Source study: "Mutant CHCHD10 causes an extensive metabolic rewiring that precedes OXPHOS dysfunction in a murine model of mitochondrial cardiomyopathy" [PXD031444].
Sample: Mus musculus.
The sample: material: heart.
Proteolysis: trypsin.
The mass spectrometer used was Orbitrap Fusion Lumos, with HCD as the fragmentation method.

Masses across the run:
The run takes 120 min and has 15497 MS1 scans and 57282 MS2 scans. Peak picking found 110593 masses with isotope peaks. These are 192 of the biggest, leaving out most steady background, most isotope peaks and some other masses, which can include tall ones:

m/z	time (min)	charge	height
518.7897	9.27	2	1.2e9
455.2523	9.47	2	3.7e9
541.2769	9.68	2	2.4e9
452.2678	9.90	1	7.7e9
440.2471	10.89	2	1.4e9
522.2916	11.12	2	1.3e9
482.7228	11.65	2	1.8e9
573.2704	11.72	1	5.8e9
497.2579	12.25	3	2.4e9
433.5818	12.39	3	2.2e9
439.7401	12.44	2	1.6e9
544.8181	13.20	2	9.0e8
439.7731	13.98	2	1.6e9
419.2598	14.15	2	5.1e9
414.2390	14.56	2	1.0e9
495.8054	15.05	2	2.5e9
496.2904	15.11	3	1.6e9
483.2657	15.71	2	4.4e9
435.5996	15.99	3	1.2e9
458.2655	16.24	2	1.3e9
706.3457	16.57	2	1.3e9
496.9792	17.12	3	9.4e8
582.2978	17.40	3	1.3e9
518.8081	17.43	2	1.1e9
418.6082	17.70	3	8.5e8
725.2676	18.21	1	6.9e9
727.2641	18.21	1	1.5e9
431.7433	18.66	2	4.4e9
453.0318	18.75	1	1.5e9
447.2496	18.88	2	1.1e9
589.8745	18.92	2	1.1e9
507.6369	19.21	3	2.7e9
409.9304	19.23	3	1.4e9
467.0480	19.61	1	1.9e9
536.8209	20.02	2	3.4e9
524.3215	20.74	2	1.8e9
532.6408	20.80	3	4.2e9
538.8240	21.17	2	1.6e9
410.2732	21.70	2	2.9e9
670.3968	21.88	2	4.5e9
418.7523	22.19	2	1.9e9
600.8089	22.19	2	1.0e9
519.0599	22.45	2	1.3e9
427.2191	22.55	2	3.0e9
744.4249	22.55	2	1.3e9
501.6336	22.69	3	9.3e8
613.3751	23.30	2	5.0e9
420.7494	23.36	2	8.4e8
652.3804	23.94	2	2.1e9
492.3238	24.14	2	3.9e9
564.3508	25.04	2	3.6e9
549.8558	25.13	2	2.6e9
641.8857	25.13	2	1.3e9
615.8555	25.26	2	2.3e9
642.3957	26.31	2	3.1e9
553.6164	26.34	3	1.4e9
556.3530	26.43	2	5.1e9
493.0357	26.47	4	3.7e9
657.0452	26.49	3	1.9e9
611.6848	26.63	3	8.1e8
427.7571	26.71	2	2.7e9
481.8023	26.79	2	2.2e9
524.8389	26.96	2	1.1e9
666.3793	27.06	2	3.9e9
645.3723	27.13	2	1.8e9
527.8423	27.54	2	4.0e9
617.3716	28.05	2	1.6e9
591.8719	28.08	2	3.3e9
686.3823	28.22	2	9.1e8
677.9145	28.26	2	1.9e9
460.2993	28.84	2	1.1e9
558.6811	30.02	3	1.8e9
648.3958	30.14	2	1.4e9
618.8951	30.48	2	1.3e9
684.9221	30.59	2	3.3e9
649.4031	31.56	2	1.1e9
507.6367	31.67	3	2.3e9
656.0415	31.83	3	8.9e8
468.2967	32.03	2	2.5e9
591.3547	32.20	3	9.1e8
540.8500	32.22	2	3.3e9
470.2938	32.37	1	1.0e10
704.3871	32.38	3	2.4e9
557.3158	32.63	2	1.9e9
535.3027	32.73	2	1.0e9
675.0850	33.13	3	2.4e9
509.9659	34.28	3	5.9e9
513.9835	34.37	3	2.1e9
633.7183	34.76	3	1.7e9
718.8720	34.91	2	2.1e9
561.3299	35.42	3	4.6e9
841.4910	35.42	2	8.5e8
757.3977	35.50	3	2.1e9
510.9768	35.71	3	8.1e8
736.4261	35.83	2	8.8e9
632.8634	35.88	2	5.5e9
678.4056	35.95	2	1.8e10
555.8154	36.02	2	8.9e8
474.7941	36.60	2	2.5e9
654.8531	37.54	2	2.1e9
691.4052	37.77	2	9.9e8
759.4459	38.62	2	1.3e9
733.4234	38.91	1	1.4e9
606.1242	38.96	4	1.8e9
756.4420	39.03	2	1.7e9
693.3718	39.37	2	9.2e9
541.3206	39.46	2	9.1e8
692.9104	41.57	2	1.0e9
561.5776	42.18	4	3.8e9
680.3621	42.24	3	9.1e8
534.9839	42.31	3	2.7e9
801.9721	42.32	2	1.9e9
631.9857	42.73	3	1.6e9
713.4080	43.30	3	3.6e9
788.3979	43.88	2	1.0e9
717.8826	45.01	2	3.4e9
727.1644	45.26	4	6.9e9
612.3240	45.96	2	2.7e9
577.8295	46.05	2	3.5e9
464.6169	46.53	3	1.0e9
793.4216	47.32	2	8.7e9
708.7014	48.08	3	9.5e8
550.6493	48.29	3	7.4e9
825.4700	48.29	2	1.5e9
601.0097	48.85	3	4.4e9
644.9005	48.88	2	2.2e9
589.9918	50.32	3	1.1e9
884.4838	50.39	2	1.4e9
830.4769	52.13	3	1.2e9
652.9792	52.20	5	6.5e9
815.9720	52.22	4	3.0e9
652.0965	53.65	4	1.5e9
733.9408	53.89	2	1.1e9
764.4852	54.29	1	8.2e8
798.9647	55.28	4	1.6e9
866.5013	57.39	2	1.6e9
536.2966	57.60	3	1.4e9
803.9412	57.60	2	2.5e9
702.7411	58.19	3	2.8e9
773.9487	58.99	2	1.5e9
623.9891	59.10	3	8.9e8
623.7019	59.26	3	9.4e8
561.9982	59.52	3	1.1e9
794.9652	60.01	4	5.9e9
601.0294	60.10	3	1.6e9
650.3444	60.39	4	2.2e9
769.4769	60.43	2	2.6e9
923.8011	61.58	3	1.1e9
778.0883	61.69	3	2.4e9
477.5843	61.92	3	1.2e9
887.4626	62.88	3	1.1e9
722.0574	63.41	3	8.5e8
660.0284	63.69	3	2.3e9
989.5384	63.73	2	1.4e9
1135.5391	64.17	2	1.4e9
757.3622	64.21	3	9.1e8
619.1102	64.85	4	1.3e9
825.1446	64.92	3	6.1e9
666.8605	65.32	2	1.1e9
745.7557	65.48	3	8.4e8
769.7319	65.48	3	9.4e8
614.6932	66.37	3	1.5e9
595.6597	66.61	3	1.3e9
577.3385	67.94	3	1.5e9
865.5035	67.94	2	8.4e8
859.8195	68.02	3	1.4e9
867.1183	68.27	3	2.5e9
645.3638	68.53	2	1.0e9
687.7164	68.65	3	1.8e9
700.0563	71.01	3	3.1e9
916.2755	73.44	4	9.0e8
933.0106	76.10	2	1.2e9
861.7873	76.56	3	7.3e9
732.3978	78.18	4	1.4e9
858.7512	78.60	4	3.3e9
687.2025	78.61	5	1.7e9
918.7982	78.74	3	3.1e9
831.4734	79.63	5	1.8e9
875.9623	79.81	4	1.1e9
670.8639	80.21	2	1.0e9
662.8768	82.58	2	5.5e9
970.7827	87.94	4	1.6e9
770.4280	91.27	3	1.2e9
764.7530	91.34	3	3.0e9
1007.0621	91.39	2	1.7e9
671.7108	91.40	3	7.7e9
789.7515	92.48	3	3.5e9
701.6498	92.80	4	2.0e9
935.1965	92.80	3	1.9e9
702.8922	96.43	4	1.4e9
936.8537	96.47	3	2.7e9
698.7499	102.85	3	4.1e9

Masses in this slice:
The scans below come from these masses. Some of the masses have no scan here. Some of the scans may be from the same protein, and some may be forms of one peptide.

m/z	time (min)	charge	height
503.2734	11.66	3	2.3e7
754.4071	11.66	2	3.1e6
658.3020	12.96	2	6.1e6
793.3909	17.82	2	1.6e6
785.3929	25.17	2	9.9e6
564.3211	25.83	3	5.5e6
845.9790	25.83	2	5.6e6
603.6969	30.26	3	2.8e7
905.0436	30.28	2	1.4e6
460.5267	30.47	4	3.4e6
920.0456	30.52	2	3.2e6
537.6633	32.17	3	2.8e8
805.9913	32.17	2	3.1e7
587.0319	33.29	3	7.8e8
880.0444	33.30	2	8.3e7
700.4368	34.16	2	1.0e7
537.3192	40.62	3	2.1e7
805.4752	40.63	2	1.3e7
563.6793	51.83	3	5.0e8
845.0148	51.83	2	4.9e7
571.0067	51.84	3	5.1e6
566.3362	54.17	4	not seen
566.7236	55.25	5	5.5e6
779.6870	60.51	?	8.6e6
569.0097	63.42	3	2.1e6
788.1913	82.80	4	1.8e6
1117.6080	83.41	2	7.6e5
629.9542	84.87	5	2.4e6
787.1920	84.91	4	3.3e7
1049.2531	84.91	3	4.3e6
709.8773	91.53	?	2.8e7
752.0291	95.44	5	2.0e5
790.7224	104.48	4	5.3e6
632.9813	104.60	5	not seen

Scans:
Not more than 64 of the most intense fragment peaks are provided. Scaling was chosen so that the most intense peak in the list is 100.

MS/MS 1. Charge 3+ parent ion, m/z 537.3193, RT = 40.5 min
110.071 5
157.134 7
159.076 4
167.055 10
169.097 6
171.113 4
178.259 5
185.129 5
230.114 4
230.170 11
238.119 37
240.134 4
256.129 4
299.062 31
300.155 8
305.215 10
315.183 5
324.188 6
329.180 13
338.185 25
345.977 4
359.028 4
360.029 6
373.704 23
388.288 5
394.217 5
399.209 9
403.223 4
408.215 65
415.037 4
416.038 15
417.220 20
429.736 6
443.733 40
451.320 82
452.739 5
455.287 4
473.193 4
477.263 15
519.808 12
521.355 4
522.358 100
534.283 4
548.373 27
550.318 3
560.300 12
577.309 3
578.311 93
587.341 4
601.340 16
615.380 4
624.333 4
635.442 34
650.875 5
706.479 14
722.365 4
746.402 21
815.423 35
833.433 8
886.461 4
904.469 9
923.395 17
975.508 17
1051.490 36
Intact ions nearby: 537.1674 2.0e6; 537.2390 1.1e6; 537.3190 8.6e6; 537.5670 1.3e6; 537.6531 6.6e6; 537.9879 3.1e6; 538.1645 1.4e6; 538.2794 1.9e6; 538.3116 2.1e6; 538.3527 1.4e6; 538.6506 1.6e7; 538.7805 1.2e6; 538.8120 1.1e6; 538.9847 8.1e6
Matched peaks:
y1 +K(tmtpro): 451.32
y2 +A: 522.36
y3 +L: 635.44
y4 +A: 706.48
b2 +(tmtpro)-GD: 477.26
b3 +T: 578.31
b5 +PA: 746.40
b6 +S: 833.43
b7 +A: 904.47
b8 +A: 975.51
b3-H2O: 560.30
b6-H2O: 815.42
b7-H2O: 886.46
a3: 550.32
internal AL-CO: 157.13
internal AS: 159.08
internal PA: 169.10
internal AL: 185.13
internal ASA: 230.11
internal PAS-H2O: 238.12
internal PAS: 256.13
tag ion: 305.22
Possible sequences:
1. (tmtpro)-GDTPASAALAK(tmtpro) [firm]

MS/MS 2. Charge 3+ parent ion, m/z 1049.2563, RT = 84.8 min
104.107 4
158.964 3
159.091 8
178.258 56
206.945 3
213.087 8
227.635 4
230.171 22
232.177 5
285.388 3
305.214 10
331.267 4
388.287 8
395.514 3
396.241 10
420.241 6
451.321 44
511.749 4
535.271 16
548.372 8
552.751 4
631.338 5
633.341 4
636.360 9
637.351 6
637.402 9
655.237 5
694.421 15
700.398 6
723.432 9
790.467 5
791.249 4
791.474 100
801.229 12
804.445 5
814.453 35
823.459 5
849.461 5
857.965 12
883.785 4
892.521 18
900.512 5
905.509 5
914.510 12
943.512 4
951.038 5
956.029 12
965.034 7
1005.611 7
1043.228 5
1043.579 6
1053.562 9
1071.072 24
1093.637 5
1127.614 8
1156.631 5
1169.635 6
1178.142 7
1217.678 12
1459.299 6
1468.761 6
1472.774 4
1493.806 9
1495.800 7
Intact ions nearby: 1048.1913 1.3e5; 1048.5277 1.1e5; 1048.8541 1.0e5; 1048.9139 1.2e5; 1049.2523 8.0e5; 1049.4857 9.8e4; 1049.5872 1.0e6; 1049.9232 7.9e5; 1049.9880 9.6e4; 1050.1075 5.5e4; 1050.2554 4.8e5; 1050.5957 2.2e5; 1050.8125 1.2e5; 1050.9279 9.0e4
Matched peaks:
y1 +K(tmtpro): 451.32
y2 +W: 637.40
y3 +G: 694.42
y4 +P: 791.47
y4++: 396.24
y5 +T: 892.52
y6 +I: 1005.61
y8 +PD: 1217.68
b1 +(tmtpro)-D: 420.24
b2 +D: 535.27
b6++: 700.40
b8++ +LD: 814.45
b9++ +S: 857.97
b10++ +I: 914.51
b11++ +T: 965.03
b13++ +PD: 1071.07
b14++ +I: 1127.61
b15++ +T: 1178.14
b9-NH3++: 849.46
b10-H2O++: 905.51
b11-H2O++: 956.03
b15-NH3++: 1169.64
prec-NH3+++: 1043.58
internal PD: 213.09
internal K(tmtpro)ELD: 790.47
immonium W: 159.09
tag ion: 305.21
Possible sequences:
1. (tmtpro)-DDFRK(tmtpro)ELDSITPDITPGWK(tmtpro) [firm]

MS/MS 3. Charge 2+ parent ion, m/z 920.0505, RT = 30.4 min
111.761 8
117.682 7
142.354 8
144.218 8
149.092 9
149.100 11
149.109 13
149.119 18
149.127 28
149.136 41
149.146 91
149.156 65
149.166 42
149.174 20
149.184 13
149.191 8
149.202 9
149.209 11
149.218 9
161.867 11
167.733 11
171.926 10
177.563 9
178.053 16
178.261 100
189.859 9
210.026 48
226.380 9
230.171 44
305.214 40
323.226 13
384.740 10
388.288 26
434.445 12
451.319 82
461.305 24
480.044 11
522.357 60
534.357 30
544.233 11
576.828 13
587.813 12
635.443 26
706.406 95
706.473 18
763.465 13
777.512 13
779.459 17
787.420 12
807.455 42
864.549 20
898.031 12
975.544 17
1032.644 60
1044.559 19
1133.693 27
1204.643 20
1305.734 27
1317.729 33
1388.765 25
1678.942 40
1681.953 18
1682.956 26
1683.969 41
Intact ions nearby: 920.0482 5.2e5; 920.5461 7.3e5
Compared with scan 1, the neutral mass is about 229.15 Da heavier. Recurring here: that scan's y1, y2, y3 and y4. Moved by the same mass: scan 1's b2 to 706.41 (b4 here), b3 to 807.46 (b5 here), b5 to 975.54 (b7 here), b8 to 1204.64 (b10 here).
Matched peaks:
y1 +K(tmtpro): 451.32
y2 +A: 522.36
y3 +L: 635.44
y4 +A: 706.47
y5 +A: 777.51
y6 +S: 864.55
y8 +PA: 1032.64
y9 +T: 1133.69
y11 +GD: 1305.73
b2 +TK(tmtpro): 534.36
b4 +GD: 706.41
b5 +T: 807.46
b7 +PA: 975.54
b10 +SAA: 1204.64
b11 +L: 1317.73
b12 +A: 1388.77
b8-H2O: 1044.56
a5: 779.46
tag ion: 305.21
Possible sequences:
1. TK(tmtpro)GDTPASAALAK(tmtpro) [firm]

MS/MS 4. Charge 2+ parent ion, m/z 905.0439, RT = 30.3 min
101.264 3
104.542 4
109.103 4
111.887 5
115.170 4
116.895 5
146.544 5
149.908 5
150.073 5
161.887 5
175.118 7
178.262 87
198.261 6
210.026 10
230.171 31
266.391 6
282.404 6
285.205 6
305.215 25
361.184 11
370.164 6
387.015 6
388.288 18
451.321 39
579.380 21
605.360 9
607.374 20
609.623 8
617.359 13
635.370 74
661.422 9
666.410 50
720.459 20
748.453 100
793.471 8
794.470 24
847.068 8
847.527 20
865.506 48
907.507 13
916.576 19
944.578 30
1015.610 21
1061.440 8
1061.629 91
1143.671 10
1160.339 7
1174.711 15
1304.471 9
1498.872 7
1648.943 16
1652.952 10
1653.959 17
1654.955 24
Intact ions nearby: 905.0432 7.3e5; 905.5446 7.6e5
Matched peaks:
y1 +K(tmtpro): 451.32
y2 +Q: 579.38
y3 +S: 666.41
y4 +Q: 794.47
y5 +A: 865.51
y7 +PV: 1061.63
y8 +L: 1174.71
y10++ +SK(tmtpro): 847.53
b3 +DSK(tmtpro): 635.37
b4 +L: 748.45
b6 +PV: 944.58
b7 +A: 1015.61
b8 +Q: 1143.67
b3-H2O: 617.36
a3: 607.37
a4: 720.46
a6: 916.58
tag ion: 305.22
Possible sequences:
1. DSK(tmtpro)LPVAQSQK(tmtpro) [firm]

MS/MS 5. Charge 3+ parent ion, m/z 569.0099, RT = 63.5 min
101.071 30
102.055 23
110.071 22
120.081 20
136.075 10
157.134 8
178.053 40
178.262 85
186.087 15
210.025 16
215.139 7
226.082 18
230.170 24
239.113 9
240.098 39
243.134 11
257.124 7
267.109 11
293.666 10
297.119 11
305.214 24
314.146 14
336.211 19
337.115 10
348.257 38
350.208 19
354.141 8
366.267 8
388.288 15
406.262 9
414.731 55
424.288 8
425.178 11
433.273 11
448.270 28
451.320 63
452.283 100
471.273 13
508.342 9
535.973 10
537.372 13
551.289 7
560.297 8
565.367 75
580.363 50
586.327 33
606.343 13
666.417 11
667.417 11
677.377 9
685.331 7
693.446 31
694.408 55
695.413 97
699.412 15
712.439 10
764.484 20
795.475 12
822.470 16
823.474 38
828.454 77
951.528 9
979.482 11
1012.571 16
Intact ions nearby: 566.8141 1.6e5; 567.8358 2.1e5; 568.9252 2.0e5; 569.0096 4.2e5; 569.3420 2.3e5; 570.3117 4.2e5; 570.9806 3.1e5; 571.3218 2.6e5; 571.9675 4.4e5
Matched peaks:
y1 +K(tmtpro): 451.32
y2 +E: 580.36
y3 +L: 693.45
y4 +A: 764.48
y6+++ +EL: 336.21
b1 +(tmtpro)-Q: 433.27
b2 +H(ox): 586.33
b2++: 293.67
b3 +I: 699.41
b3++: 350.21
b4 +E: 828.45
b4++: 414.73
b5++ +L: 471.27
b6 +A: 1012.57
immonium Q: 101.07
immonium E: 102.06
immonium H: 110.07
tag ion: 305.21
Possible sequences:
1. (tmtpro)-QH(ox)IELALEK(tmtpro) [good]

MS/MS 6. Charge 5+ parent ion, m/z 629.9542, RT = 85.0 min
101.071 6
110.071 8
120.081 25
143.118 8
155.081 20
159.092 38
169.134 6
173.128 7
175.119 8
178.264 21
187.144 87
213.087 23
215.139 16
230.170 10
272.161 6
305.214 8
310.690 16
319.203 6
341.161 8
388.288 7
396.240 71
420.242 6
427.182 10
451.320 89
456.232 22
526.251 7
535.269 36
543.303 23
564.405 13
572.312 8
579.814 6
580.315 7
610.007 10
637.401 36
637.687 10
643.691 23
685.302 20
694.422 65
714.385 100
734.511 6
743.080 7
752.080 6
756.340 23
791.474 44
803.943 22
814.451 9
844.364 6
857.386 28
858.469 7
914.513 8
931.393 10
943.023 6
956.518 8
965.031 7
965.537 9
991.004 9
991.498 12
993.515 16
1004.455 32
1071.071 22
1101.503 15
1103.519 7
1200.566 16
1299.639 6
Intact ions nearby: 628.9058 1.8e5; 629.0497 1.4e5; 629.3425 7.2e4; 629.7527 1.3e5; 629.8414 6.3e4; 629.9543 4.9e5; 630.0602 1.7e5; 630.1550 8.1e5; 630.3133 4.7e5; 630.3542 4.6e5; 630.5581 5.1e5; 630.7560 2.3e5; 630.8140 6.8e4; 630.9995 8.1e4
Same neutral mass as scan 2, at another charge and at about the same time. Shared peaks include that scan's b10++, b11++, b13++, y1, y2, y3, y4 and y4++.
Matched peaks:
y1 +K(tmtpro): 451.32
y2 +W: 637.40
y2++: 319.20
y3 +G: 694.42
y4 +P: 791.47
y4++: 396.24
b1 +(tmtpro)-D: 420.24
b2 +D: 535.27
b8++: 814.45
b8+++: 543.30
b9+++ +S: 572.31
b10++ +I: 914.51
b10+++: 610.01
b11++ +T: 965.03
b11+++: 643.69
b13++ +PD: 1071.07
b13+++: 714.39
b14+++ +I: 752.08
y2-NH3++: 310.69
b11-NH3++: 956.52
internal PG: 155.08
internal IT-CO: 187.14
internal PD: 213.09
internal IT: 215.14
internal PGW: 341.16
immonium F: 120.08
immonium W: 159.09
tag ion: 305.21
b11++ 13C: 965.54
Possible sequences:
1. (tmtpro)-DDFRK(tmtpro)ELDSITPDITPGWK(tmtpro) [firm]

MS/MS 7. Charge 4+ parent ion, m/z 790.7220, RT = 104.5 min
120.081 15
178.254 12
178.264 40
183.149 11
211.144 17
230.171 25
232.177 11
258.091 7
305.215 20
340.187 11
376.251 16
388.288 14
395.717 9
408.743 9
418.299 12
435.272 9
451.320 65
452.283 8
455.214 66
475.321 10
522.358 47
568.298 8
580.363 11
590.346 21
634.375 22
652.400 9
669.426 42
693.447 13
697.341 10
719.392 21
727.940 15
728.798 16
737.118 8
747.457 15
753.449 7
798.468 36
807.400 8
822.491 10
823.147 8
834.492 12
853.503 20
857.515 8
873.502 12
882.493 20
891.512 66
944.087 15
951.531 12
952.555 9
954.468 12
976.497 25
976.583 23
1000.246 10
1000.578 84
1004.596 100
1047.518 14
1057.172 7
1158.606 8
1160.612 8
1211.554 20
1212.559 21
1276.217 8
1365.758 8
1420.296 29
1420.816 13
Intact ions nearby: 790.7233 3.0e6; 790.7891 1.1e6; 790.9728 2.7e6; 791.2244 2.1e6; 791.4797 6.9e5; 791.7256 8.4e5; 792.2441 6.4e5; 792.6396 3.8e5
Matched peaks:
y1 +K(tmtpro): 451.32
y2 +E: 580.36
y3 +L: 693.45
y4 +E: 822.49
y5 +E: 951.53
y7++ +AK(tmtpro): 727.94
y8++ +K(tmtpro): 944.09
y10++ +LL: 1057.17
y11+++ +A: 728.80
y15+++: 857.52
b1 +(tmtpro)-A: 376.25
b2 +V: 475.32
b3 +D: 590.35
b4 +E: 719.39
b7 +AAD: 976.50
b8 +A: 1047.52
b9 +L: 1160.61
b11++ +LK(tmtpro): 853.50
b13+++ +AK(tmtpro): 737.12
b15+++ +EE: 823.15
tag ion: 305.22
Possible sequences:
1. (tmtpro)-AVDEAADALLK(tmtpro)AK(tmtpro)EELEK(tmtpro) [firm]
Another precursor seems to contribute: (tmtpro)-LSEISGIPLEDIEFAK(tmtpro) [z=3] - y2 522.36, b3 634.38, y3 669.43, b4 747.46, y4 798.47, b5 834.49, b6 891.51, b7 1004.60, y9 1365.76

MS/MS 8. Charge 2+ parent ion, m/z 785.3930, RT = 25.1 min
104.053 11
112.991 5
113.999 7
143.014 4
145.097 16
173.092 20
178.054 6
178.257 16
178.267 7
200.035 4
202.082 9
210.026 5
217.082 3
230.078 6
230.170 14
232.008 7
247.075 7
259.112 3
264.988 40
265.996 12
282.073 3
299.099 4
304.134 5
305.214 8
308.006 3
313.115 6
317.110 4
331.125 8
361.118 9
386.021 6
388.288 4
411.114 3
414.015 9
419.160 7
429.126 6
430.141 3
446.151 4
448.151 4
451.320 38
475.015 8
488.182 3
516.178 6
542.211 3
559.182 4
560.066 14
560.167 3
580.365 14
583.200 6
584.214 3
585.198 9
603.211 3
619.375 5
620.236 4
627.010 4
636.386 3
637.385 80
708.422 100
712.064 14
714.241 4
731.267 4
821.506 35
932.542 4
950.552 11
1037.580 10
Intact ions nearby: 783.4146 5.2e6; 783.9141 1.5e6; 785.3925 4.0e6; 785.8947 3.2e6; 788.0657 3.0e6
Matched peaks:
y1 +K(tmtpro): 451.32
y2 +E: 580.37
y3 +G: 637.39
y4 +A: 708.42
y5 +I: 821.51
y6 +E: 950.55
y7 +S: 1037.58
b2 +TA: 173.09
b3 +M: 304.13
b4 +D: 419.16
b6 +NS: 620.24
y3-H2O: 619.38
y6-H2O: 932.54
b5-NH3: 516.18
b6-NH3: 603.21
b7-H2O: 731.27
a2: 145.10
internal NS: 202.08
internal SE: 217.08
internal DN: 230.08
internal MD: 247.08
internal DNS-H2O: 299.10
internal NSE-H2O: 313.12
internal DNS: 317.11
internal NSE: 331.13
internal MDN: 361.12
internal DNSE: 446.15
internal MDNS: 448.15
immonium M: 104.05
tag ion: 305.21
Possible sequences:
1. TAMDNSEIAGEK(tmtpro) [firm]

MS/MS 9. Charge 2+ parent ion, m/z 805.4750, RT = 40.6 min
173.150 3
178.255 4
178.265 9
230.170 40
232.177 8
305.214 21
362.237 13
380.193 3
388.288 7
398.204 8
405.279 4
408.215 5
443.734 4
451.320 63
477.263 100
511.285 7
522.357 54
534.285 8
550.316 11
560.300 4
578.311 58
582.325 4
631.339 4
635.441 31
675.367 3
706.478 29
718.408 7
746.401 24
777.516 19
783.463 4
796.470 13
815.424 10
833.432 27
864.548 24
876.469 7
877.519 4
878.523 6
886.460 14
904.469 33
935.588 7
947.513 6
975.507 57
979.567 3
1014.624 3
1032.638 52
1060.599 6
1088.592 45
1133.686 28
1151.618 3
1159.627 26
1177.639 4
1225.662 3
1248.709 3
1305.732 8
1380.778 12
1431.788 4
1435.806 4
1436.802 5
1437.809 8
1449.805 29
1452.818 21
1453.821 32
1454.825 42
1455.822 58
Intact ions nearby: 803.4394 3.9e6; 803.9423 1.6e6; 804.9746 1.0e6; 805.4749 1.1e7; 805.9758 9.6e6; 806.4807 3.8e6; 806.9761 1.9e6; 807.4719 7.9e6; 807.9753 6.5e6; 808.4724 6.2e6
Same neutral mass as scan 1, at another charge and at about the same time. The peaks in common include that scan's b5, b6, b7, b8, y1, y2, y3 and y4.
Matched peaks:
y1 +K(tmtpro): 451.32
y2 +A: 522.36
y3 +L: 635.44
y4 +A: 706.48
y5 +A: 777.52
y6 +S: 864.55
y7 +A: 935.59
y8 +P: 1032.64
y9 +T: 1133.69
y10 +D: 1248.71
b1 +(tmtpro)-G: 362.24
b2 +D: 477.26
b3 +T: 578.31
b4 +P: 675.37
b5 +A: 746.40
b6 +S: 833.43
b7 +A: 904.47
b8 +A: 975.51
b9 +L: 1088.59
b10 +A: 1159.63
y8-H2O: 1014.62
b3-H2O: 560.30
b6-H2O: 815.42
b7-H2O: 886.46
a3: 550.32
a5: 718.41
a7: 876.47
a8: 947.51
a9: 1060.60
prec-H2O++: 796.47
internal PASAA: 398.20
internal PASAAL: 511.29
tag ion: 305.21
Possible sequences:
1. (tmtpro)-GDTPASAALAK(tmtpro) [firm]

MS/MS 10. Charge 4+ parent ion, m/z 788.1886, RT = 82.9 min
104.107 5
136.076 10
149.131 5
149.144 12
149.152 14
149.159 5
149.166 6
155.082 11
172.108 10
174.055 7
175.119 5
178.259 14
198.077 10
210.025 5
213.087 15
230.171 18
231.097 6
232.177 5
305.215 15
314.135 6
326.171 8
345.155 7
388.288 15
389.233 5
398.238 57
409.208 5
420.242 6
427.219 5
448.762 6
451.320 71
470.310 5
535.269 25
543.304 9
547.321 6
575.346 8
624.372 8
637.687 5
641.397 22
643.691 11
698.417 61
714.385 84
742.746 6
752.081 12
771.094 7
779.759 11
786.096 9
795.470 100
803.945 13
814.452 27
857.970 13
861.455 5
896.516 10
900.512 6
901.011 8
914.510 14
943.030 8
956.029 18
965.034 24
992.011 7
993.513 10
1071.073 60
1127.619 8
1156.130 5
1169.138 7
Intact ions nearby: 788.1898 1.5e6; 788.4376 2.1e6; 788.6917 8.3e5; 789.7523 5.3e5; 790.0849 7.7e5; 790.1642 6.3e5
Compared with scan 2, this peptide measures about 3.98 Da heavier. The peaks in common include scan 2's b2, b8++, b9++, b10++, b11++, b13++, b14++ and y1. Moved by the same mass, divided by the ion's charge: scan 2's y4 to 795.47, y4++ to 398.24, y5 to 896.52.
Matched peaks:
y1 +K(tmtpro): 451.32
y2 +W(kyn): 641.40
y3 +G: 698.42
y4 +P: 795.47
y4++: 398.24
y5 +T: 896.52
y5++: 448.76
b1 +(tmtpro)-D: 420.24
b2 +D: 535.27
b8++: 814.45
b8+++: 543.30
b9++ +S: 857.97
b10++ +I: 914.51
b11++ +T: 965.03
b11+++: 643.69
b13++ +PD: 1071.07
b13+++: 714.39
b14++ +I: 1127.62
b14+++: 752.08
y2-NH3: 624.37
b11-H2O++: 956.03
b15-H2O++: 1169.14
internal PG: 155.08
internal PD: 213.09
internal TPD: 314.14
internal PDI: 326.17
internal PGW(kyn): 345.16
internal ITPD: 427.22
tag ion: 305.22
Possible sequences:
1. (tmtpro)-DDFRK(tmtpro)ELDSITPDITPGW(kyn)K(tmtpro) [good]

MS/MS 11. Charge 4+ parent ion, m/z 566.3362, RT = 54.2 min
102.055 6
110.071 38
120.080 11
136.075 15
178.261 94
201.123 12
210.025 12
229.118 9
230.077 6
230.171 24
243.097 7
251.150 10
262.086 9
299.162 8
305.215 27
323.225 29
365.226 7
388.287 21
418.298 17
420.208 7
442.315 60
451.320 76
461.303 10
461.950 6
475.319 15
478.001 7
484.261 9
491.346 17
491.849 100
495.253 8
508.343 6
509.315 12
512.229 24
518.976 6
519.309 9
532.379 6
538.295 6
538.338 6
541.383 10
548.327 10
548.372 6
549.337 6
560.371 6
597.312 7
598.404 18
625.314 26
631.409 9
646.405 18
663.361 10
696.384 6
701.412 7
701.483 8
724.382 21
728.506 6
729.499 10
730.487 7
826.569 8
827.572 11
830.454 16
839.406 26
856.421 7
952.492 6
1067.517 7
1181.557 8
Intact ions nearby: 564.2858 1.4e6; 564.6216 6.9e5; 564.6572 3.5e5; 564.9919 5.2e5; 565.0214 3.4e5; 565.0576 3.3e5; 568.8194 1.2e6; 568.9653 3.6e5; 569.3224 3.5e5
Matched peaks:
y1 +K(tmtpro): 451.32
y2++ +K(tmtpro): 442.32
y3++ +V: 491.85
y4++ +V: 541.38
y5++ +N: 598.40
b2 +LH: 251.15
b4 +NM(ox): 512.23
b5 +I: 625.31
b6 +V: 724.38
b7 +D: 839.41
b7++: 420.21
b8 +L: 952.49
b9 +D: 1067.52
b10 +N: 1181.56
a6: 696.38
internal DL-CO: 201.12
internal DL: 229.12
internal DN: 230.08
internal NM(ox): 262.09
internal VK(tmtpro): 532.38
immonium H: 110.07
tag ion: 305.22
Possible sequences:
1. LHNM(ox)IVDLDNVVK(tmtpro)K(tmtpro) [firm]

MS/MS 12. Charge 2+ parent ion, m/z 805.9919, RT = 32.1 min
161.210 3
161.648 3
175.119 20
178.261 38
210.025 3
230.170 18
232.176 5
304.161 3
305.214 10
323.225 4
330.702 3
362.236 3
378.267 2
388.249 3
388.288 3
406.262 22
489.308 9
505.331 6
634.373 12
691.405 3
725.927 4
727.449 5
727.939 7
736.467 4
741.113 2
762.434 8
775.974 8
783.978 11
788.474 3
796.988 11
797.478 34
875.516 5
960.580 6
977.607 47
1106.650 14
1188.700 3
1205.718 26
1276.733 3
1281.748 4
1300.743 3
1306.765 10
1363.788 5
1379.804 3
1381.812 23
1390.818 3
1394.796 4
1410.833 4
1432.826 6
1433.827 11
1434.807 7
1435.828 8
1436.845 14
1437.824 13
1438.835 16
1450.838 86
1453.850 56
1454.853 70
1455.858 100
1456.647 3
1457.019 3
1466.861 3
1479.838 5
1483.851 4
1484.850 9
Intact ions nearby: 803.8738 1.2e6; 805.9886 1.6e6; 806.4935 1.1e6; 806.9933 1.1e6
Matched peaks:
y1 +R: 175.12
y2 +E: 304.16
y3 +K(tmtpro): 736.47
y6 +GAL: 977.61
y6++: 489.31
y7 +E: 1106.65
y8 +V: 1205.72
b1 +(tmtpro)-T: 406.26
b2 +V: 505.33
b3 +E: 634.37
b5 +GA: 762.43
b6 +L: 875.52
y6-NH3: 960.58
y8-NH3: 1188.70
a1: 378.27
prec-H2O++: 796.99
prec-NH3++: 797.48
tag ion: 305.21
Possible sequences:
1. (tmtpro)-TVEGALK(tmtpro)ER [firm]

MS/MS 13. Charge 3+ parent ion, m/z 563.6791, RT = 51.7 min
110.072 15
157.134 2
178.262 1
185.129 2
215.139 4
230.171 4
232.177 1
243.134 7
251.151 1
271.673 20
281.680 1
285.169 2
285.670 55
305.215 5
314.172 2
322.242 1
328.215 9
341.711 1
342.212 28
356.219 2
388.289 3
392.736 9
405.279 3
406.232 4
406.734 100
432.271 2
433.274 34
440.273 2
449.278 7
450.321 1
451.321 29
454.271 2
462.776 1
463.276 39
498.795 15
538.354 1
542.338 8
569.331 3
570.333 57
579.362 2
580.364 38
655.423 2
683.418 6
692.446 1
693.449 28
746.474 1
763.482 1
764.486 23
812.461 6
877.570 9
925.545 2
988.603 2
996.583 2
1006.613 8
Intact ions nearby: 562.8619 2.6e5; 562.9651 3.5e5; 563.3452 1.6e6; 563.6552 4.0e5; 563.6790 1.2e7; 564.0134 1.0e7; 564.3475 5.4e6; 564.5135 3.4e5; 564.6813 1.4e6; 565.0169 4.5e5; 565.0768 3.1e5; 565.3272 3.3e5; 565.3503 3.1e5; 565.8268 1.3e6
Relative to scan 5, this peptide measures about 15.99 Da lighter. Recurring here: scan 5's b1, y1, y2, y3 and y4. Moved by the same mass, divided by the ion's charge: scan 5's b2 to 570.33, b2++ to 285.67, b3 to 683.42, b3++ to 342.21, b4 to 812.46.
Matched peaks:
y1 +K(tmtpro): 451.32
y2 +E: 580.36
y3 +L: 693.45
y4 +A: 764.49
y5 +L: 877.57
y6 +E: 1006.61
b1 +(tmtpro)-Q: 433.27
b2 +H: 570.33
b2++: 285.67
b3 +I: 683.42
b3++: 342.21
b4 +E: 812.46
b4++: 406.73
b5 +L: 925.55
b5++: 463.28
b6 +A: 996.58
b6++: 498.80
y2-H2O++: 281.68
y4-H2O: 746.47
y6-H2O: 988.60
b5-H2O++: 454.27
a1: 405.28
a2: 542.34
a3: 655.42
internal LA-CO: 157.13
internal LA: 185.13
internal IE-CO: 215.14
internal IE: 243.13
internal HI: 251.15
internal ELA: 314.17
internal IEL: 356.22
immonium H: 110.07
tag ion: 305.22
Possible sequences:
1. (tmtpro)-QHIELALEK(tmtpro) [firm]

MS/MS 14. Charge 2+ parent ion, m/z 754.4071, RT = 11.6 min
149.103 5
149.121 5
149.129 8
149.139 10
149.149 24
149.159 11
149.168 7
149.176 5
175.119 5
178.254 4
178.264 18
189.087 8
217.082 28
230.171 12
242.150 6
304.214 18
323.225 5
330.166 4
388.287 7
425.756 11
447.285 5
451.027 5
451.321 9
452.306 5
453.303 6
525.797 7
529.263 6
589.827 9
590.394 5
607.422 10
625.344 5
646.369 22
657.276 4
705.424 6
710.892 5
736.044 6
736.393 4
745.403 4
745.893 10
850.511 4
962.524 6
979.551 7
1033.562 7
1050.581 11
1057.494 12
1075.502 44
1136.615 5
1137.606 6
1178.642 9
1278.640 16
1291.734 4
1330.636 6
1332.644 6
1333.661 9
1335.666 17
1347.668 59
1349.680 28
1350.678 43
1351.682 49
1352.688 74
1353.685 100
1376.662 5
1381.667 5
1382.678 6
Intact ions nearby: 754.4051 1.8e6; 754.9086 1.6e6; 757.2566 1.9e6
Matched peaks:
y1 +K(tmtpro): 451.32
y2 +R: 607.42
y4 +QD: 850.51
y5 +E: 979.55
y6 +A: 1050.58
y6++: 525.80
y7 +Q: 1178.64
y7++: 589.83
y8 +I: 1291.73
y8++: 646.37
y9++ +E: 710.89
b2 +SE: 217.08
b3 +I: 330.17
b5 +QA: 529.26
b9: 1057.49
y2-NH3: 590.39
y3-NH3: 705.42
y5-NH3: 962.52
y6-NH3: 1033.56
a2: 189.09
prec-H2O++: 745.40
prec-NH3++: 745.89
Possible sequences:
1. SEIQAEQDRK(tmtpro) [firm]

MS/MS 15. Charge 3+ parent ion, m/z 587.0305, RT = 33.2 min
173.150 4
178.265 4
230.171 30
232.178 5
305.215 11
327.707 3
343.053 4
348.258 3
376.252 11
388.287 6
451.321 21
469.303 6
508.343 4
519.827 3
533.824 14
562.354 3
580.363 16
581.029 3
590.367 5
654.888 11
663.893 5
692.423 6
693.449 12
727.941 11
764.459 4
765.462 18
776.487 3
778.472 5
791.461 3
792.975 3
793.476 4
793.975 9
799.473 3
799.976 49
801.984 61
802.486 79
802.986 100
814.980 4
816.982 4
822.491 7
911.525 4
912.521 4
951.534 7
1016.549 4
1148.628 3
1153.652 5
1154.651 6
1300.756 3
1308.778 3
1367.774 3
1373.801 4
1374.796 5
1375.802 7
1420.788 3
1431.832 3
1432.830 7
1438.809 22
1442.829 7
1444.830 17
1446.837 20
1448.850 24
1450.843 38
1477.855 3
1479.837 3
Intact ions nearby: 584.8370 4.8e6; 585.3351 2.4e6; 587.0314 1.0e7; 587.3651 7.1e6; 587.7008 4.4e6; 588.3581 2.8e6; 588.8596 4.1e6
Relative to scan 7, the neutral mass is about 1400.79 Da lighter. The peaks in common include scan 7's b1, y1, y2, y3, y4 and y5.
Matched peaks:
y1 +K(tmtpro): 451.32
y2 +E: 580.36
y3 +L: 693.45
y4 +E: 822.49
y5 +E: 951.53
y6++ +K(tmtpro): 692.42
b1 +(tmtpro)-A: 376.25
b3++ +K(tmtpro)E: 469.30
b4++ +E: 533.82
b5++ +L: 590.37
b6 +E: 1308.78
b6++: 654.89
y2-H2O: 562.35
a1: 348.26
prec-H2O+++: 581.03
tag ion: 305.22
Possible sequences:
1. (tmtpro)-AK(tmtpro)EELEK(tmtpro) [firm]

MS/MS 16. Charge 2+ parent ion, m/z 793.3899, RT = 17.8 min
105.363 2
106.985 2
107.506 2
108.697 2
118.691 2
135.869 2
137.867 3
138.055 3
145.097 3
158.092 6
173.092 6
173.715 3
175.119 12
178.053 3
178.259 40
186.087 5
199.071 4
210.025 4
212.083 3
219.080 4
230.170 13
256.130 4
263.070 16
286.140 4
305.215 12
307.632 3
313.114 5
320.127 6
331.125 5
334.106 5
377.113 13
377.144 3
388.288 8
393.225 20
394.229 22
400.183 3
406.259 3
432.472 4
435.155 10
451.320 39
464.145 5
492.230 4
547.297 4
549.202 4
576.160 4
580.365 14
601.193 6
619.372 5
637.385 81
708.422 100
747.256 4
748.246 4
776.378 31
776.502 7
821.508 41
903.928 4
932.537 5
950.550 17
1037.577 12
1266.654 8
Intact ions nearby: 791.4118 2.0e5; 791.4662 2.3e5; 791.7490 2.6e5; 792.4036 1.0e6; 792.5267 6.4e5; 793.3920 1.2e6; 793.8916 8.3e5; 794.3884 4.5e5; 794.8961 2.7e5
Against scan 8, the neutral mass is about 15.99 Da heavier. The peaks in common include scan 8's b2, y1, y2, y3, y4, y5, y6 and y7. Moved by the same mass: scan 8's b3 to 320.13, b4 to 435.16.
Matched peaks:
y1 +K(tmtpro): 451.32
y2 +E: 580.37
y3 +G: 637.39
y4 +A: 708.42
y5 +I: 821.51
y6 +E: 950.55
y7 +S: 1037.58
y9 +DN: 1266.65
b2 +TA: 173.09
b3 +M(ox): 320.13
b4 +D: 435.16
b5 +N: 549.20
y3-H2O: 619.37
y6-H2O: 932.54
b3-CH4SO: 256.13
b7-H2O: 747.26
b7-NH3: 748.25
a2: 145.10
internal AM(ox): 219.08
internal M(ox)D: 263.07
internal NSE-H2O: 313.11
internal NSE: 331.13
internal AM(ox)D: 334.11
internal M(ox)DN: 377.11
internal M(ox)DNS: 464.15
tag ion: 305.22
Possible sequences:
1. TAM(ox)DNSEIAGEK(tmtpro) [firm]

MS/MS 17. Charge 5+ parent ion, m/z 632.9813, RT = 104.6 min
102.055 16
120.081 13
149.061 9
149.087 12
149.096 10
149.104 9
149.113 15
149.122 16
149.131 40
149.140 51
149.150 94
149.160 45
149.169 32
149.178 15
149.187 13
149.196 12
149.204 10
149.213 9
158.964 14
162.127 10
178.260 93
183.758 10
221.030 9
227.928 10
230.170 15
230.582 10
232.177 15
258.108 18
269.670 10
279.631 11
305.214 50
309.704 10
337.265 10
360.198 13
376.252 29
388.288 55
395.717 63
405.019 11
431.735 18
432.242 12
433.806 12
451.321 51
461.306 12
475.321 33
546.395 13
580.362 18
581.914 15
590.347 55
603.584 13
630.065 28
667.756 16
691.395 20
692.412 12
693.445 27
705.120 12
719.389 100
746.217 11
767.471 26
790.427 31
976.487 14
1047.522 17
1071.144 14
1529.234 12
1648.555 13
Matched peaks:
y1 +K(tmtpro): 451.32
y2 +E: 580.36
y3 +L: 693.45
y6++ +K(tmtpro)EE: 692.41
y10+++: 705.12
b1 +(tmtpro)-A: 376.25
b2 +V: 475.32
b3 +D: 590.35
b4 +E: 719.39
b5 +A: 790.43
b7 +AD: 976.49
b8 +A: 1047.52
a4: 691.40
internal AAD: 258.11
immonium E: 102.06
tag ion: 305.21
Possible sequences:
1. (tmtpro)-AVDEAADALLK(tmtpro)AK(tmtpro)EELEK(tmtpro) as its M+1 isotope [firm]

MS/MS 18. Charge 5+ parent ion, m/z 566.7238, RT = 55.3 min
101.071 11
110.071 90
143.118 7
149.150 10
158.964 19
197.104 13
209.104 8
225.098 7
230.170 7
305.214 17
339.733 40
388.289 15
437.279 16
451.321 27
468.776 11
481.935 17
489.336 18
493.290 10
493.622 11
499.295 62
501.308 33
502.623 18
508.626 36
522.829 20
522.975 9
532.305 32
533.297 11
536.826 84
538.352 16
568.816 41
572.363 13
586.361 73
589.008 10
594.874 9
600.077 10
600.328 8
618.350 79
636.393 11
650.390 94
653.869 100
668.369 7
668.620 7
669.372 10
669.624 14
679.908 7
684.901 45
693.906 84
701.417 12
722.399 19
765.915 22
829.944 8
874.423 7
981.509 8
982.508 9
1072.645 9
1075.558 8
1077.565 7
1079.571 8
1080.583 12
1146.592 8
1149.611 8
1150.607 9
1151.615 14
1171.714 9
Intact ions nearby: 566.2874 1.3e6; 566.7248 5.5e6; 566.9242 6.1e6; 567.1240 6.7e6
Matched peaks:
y1 +K(tmtpro): 451.32
y3++ +AR: 339.73
y5++ +EE: 468.78
y6++ +E: 533.30
y7++ +A: 568.82
y8++ +V: 618.35
y9++ +A: 653.87
y10++ +H: 722.40
y10+++: 481.94
y11++ +S: 765.92
y12++ +Q: 829.94
b5++: 437.28
b6++ +Q: 501.31
b7 +A: 1072.65
b7++: 536.83
b8 +V: 1171.71
b8++: 586.36
b9++ +Q: 650.39
b10++ +S: 693.91
b11+++ +H: 508.63
b12+++ +A: 532.31
b14+++ +VA: 589.01
b10-H2O++: 684.90
internal SH-CO: 197.10
internal HA: 209.10
internal SH: 225.10
immonium Q: 101.07
immonium H: 110.07
tag ion: 305.21
Possible sequences:
1. (tmtpro)-LRGIEQAVQSHAVAEEEARK(tmtpro) [firm]

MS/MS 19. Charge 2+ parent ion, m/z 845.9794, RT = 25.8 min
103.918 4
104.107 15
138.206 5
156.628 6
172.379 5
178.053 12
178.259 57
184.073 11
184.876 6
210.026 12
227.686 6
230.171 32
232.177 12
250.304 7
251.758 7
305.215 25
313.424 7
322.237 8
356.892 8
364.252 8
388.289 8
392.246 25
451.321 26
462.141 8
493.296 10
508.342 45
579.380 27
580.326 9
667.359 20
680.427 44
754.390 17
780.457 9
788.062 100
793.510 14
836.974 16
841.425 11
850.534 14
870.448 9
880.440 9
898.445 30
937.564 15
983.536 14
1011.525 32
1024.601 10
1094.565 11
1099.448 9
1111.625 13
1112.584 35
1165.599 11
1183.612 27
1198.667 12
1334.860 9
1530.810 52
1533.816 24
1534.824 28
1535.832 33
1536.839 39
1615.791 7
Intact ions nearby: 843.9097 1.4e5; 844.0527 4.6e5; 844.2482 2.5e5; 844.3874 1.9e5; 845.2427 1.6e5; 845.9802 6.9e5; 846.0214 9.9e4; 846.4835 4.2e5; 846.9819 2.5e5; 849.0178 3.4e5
Matched peaks:
y1 +K(tmtpro): 451.32
y2 +G: 508.34
y3 +A: 579.38
y4 +T: 680.43
y5 +L: 793.51
y6 +G: 850.53
y7 +S: 937.56
y8 +S: 1024.60
y9 +S: 1111.63
y10 +S: 1198.67
b1 +(tmtpro)-S: 392.25
b2 +T: 493.30
b3 +S: 580.33
b4 +S: 667.36
b5 +S: 754.39
b6 +S: 841.43
b7 +G: 898.45
b8 +L: 1011.53
b9 +T: 1112.58
b10 +A: 1183.61
b7-H2O: 880.44
b9-H2O: 1094.57
b10-H2O: 1165.60
a1: 364.25
a7: 870.45
a8: 983.54
prec-H2O++: 836.97
tag ion: 305.22
Possible sequences:
1. (tmtpro)-STSSSSGLTAGK(tmtpro) [firm]

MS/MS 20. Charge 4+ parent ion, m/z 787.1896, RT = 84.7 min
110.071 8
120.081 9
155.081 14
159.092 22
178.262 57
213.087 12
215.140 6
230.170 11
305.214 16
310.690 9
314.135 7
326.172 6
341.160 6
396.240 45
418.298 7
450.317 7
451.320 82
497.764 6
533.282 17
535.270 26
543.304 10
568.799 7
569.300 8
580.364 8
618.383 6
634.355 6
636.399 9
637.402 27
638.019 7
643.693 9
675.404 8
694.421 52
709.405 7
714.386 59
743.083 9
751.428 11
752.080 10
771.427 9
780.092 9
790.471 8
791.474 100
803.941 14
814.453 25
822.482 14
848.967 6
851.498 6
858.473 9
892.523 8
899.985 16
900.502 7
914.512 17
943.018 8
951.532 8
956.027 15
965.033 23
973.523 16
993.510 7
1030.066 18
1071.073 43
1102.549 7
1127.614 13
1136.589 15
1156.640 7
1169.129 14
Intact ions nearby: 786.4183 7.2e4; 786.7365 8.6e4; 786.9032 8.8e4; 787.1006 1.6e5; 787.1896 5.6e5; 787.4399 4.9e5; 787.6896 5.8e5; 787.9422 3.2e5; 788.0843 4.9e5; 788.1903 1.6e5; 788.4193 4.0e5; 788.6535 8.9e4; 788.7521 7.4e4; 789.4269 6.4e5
The same neutral mass as scan 6, in a different charge state and at about the same time. Shared peaks include scan 6's b13++, b13+++, b14+++, y1, y2, y3, y4 and y4++.
Matched peaks:
y1 +K(tmtpro): 451.32
y2 +W: 637.40
y3 +G: 694.42
y4 +P: 791.47
y4++: 396.24
y5 +T: 892.52
b2 +(tmtpro)-DD: 535.27
b8++: 814.45
b8+++: 543.30
b10++ +SI: 914.51
b11++ +T: 965.03
b11+++: 643.69
b13++ +PD: 1071.07
b13+++: 714.39
b14++ +I: 1127.61
b14+++: 752.08
y2-NH3++: 310.69
b9-H2O++: 848.97
b11-H2O++: 956.03
b15-H2O++: 1169.13
internal PG: 155.08
internal PD: 213.09
internal IT: 215.14
internal TPD: 314.14
internal PDI: 326.17
internal PGW: 341.16
immonium F: 120.08
immonium W: 159.09
tag ion: 305.21
Possible sequences:
1. (tmtpro)-DDFRK(tmtpro)ELDSITPDITPGWK(tmtpro) [firm]

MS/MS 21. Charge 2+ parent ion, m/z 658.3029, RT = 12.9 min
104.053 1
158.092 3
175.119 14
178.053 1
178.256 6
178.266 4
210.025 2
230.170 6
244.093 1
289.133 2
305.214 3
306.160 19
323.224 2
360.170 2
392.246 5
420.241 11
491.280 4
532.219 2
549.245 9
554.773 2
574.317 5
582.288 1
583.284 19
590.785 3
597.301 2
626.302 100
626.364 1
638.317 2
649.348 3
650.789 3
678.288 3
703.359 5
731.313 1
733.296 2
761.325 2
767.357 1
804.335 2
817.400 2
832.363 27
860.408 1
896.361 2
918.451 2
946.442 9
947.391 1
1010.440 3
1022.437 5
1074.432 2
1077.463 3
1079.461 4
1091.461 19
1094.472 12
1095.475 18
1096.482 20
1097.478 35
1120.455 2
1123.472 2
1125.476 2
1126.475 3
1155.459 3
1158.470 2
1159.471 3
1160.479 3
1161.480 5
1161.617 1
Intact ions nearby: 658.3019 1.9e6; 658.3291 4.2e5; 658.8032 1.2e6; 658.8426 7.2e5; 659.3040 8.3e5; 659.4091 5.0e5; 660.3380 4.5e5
Matched peaks:
y1 +R: 175.12
y2 +M: 306.16
y4 +NE: 549.25
y5 +E: 678.29
y7 +AM(ox): 896.36
b1 +(tmtpro)-D: 420.24
b2 +A: 491.28
b3 +M(ox): 638.32
b4 +E: 767.36
b6 +NE: 1010.44
y1-NH3: 158.09
y2-NH3: 289.13
y4-NH3: 532.22
y6-CH4SO: 761.33
y7-CH4SO: 832.36
b3-CH4SO: 574.32
b4-CH4SO: 703.36
b5-CH4SO: 817.40
b6-CH4SO: 946.44
b7-H2O: 1123.47
a1: 392.25
prec-CH4SO++: 626.30
immonium M: 104.05
tag ion: 305.21
Possible sequences:
1. (tmtpro)-DAM(ox)ENEMR [firm]

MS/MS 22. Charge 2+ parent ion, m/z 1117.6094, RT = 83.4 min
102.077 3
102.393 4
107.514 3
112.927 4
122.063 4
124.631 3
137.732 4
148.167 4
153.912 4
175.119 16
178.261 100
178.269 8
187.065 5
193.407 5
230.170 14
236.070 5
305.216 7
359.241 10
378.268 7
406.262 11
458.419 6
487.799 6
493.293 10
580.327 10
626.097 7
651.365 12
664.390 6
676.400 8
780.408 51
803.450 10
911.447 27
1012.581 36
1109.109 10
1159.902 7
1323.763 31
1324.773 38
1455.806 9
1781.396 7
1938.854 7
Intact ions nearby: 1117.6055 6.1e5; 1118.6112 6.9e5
Matched peaks:
y1 +R: 175.12
y3 +AI: 359.24
y10: 1012.58
y13 +PTI: 1323.76
b1 +(tmtpro)-T: 406.26
b2 +S: 493.29
b3 +S: 580.33
b4 +A: 651.37
b5 +E: 780.41
b6 +M: 911.45
a1: 378.27
tag ion: 305.22
y13 13C: 1324.77
Possible sequences:
1. (tmtpro)-TSSAEMPTIPLGSAVEAIR [firm]

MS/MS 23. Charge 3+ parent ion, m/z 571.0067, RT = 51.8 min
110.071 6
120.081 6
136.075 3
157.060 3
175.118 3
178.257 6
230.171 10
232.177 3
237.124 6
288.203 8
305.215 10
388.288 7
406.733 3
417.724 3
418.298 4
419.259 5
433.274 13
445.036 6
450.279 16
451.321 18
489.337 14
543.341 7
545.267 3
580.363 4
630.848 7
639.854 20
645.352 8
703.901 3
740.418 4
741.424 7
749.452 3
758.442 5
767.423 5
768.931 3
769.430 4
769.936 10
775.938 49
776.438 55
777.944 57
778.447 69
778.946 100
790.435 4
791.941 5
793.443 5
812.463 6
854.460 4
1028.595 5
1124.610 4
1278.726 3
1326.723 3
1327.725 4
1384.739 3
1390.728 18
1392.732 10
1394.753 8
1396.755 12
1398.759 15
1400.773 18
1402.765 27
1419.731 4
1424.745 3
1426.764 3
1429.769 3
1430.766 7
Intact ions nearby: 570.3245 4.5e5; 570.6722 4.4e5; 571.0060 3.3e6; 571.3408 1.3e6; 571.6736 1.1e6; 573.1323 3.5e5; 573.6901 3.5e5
Matched peaks: no ion series assigned
Possible sequences: no peptide assigned

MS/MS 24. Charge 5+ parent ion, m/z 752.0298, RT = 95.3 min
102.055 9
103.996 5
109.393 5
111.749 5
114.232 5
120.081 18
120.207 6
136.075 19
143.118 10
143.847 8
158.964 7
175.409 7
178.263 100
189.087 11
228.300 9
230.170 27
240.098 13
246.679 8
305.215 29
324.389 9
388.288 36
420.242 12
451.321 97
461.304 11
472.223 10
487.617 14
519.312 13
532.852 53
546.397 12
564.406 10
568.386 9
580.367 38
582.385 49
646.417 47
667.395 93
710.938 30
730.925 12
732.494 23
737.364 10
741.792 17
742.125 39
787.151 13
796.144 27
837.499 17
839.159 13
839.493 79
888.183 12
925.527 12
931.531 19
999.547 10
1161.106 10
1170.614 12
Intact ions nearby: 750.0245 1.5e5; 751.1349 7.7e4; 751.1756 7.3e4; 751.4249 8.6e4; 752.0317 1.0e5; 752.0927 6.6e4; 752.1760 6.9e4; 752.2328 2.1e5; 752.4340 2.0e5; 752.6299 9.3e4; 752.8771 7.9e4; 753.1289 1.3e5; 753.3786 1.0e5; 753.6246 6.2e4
Matched peaks:
y1 +K(tmtpro): 451.32
y2 +E: 580.37
y3 +S: 667.40
y5 +GL: 837.50
b1 +(tmtpro)-D: 420.24
b2 +V: 519.31
b4++ +LK(tmtpro): 532.85
b5++ +V: 582.39
b6++ +Q: 646.42
b7++ +E: 710.94
b9++ +QE: 839.49
b11+++ +LK(tmtpro): 741.79
b12+++ +Y: 796.14
b13+++ +E: 839.16
b14+++ +F: 888.18
internal LK(tmtpro): 546.40
immonium E: 102.06
immonium F: 120.08
immonium Y: 136.08
tag ion: 305.22
b11+++ 13C: 742.13
Possible sequences:
1. (tmtpro)-DVLK(tmtpro)VQEQELK(tmtpro)YEFEQGLSEK(tmtpro) [firm]

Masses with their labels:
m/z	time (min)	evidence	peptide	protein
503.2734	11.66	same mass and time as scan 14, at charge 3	SEIQAEQDRK(tmtpro)	Immt
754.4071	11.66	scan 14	SEIQAEQDRK(tmtpro)	Immt
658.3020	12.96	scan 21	(tmtpro)-DAM(ox)ENEMR	Immt
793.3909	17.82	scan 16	TAM(ox)DNSEIAGEK(tmtpro)	Immt
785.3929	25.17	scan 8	TAMDNSEIAGEK(tmtpro)	Immt
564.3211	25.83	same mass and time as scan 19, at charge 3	(tmtpro)-STSSSSGLTAGK(tmtpro)	Immt
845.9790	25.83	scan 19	(tmtpro)-STSSSSGLTAGK(tmtpro)	Immt
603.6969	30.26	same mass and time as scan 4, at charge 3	DSK(tmtpro)LPVAQSQK(tmtpro)	Immt
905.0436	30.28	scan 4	DSK(tmtpro)LPVAQSQK(tmtpro)	Immt
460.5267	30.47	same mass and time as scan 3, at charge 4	TK(tmtpro)GDTPASAALAK(tmtpro)	a variant or close relative of Immt
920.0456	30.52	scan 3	TK(tmtpro)GDTPASAALAK(tmtpro)	a variant or close relative of Immt
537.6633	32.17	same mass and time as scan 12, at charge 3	(tmtpro)-TVEGALK(tmtpro)ER	Immt
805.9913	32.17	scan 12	(tmtpro)-TVEGALK(tmtpro)ER	Immt
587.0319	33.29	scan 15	(tmtpro)-AK(tmtpro)EELEK(tmtpro)	Immt
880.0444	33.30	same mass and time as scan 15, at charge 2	(tmtpro)-AK(tmtpro)EELEK(tmtpro)	Immt
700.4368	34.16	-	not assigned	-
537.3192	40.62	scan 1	(tmtpro)-GDTPASAALAK(tmtpro)	a variant or close relative of Immt
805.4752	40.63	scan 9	(tmtpro)-GDTPASAALAK(tmtpro)	a variant or close relative of Immt
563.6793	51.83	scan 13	(tmtpro)-QHIELALEK(tmtpro)	Immt
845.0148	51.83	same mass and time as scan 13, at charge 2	(tmtpro)-QHIELALEK(tmtpro)	Immt
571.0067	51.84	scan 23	not assigned	-
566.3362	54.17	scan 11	LHNM(ox)IVDLDNVVK(tmtpro)K(tmtpro)	Immt
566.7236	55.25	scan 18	(tmtpro)-LRGIEQAVQSHAVAEEEARK(tmtpro)	Immt
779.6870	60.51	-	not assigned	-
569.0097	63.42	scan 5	(tmtpro)-QH(ox)IELALEK(tmtpro)	Immt
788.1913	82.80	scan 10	(tmtpro)-DDFRK(tmtpro)ELDSITPDITPGW(kyn)K(tmtpro)	Immt
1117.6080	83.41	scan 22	(tmtpro)-TSSAEMPTIPLGSAVEAIR	Immt
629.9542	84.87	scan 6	(tmtpro)-DDFRK(tmtpro)ELDSITPDITPGWK(tmtpro)	Immt
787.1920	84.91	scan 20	(tmtpro)-DDFRK(tmtpro)ELDSITPDITPGWK(tmtpro)	Immt
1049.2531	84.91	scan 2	(tmtpro)-DDFRK(tmtpro)ELDSITPDITPGWK(tmtpro)	Immt
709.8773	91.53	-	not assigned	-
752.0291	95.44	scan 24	(tmtpro)-DVLK(tmtpro)VQEQELK(tmtpro)YEFEQGLSEK(tmtpro)	Immt
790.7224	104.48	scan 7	(tmtpro)-AVDEAADALLK(tmtpro)AK(tmtpro)EELEK(tmtpro)	Immt
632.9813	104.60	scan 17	(tmtpro)-AVDEAADALLK(tmtpro)AK(tmtpro)EELEK(tmtpro) as its M+1 isotope	Immt

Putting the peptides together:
- Scans 1, 2, 3, 4, 5, 6, 7, 8, 9, 10, 11, 12, 13, 14, 15, 16, 17, 18, 19, 20, 21, 22 and 24: 16 peptides of MICOS complex subunit Mic60 (Immt, Q8CAQ8) or of its close relatives.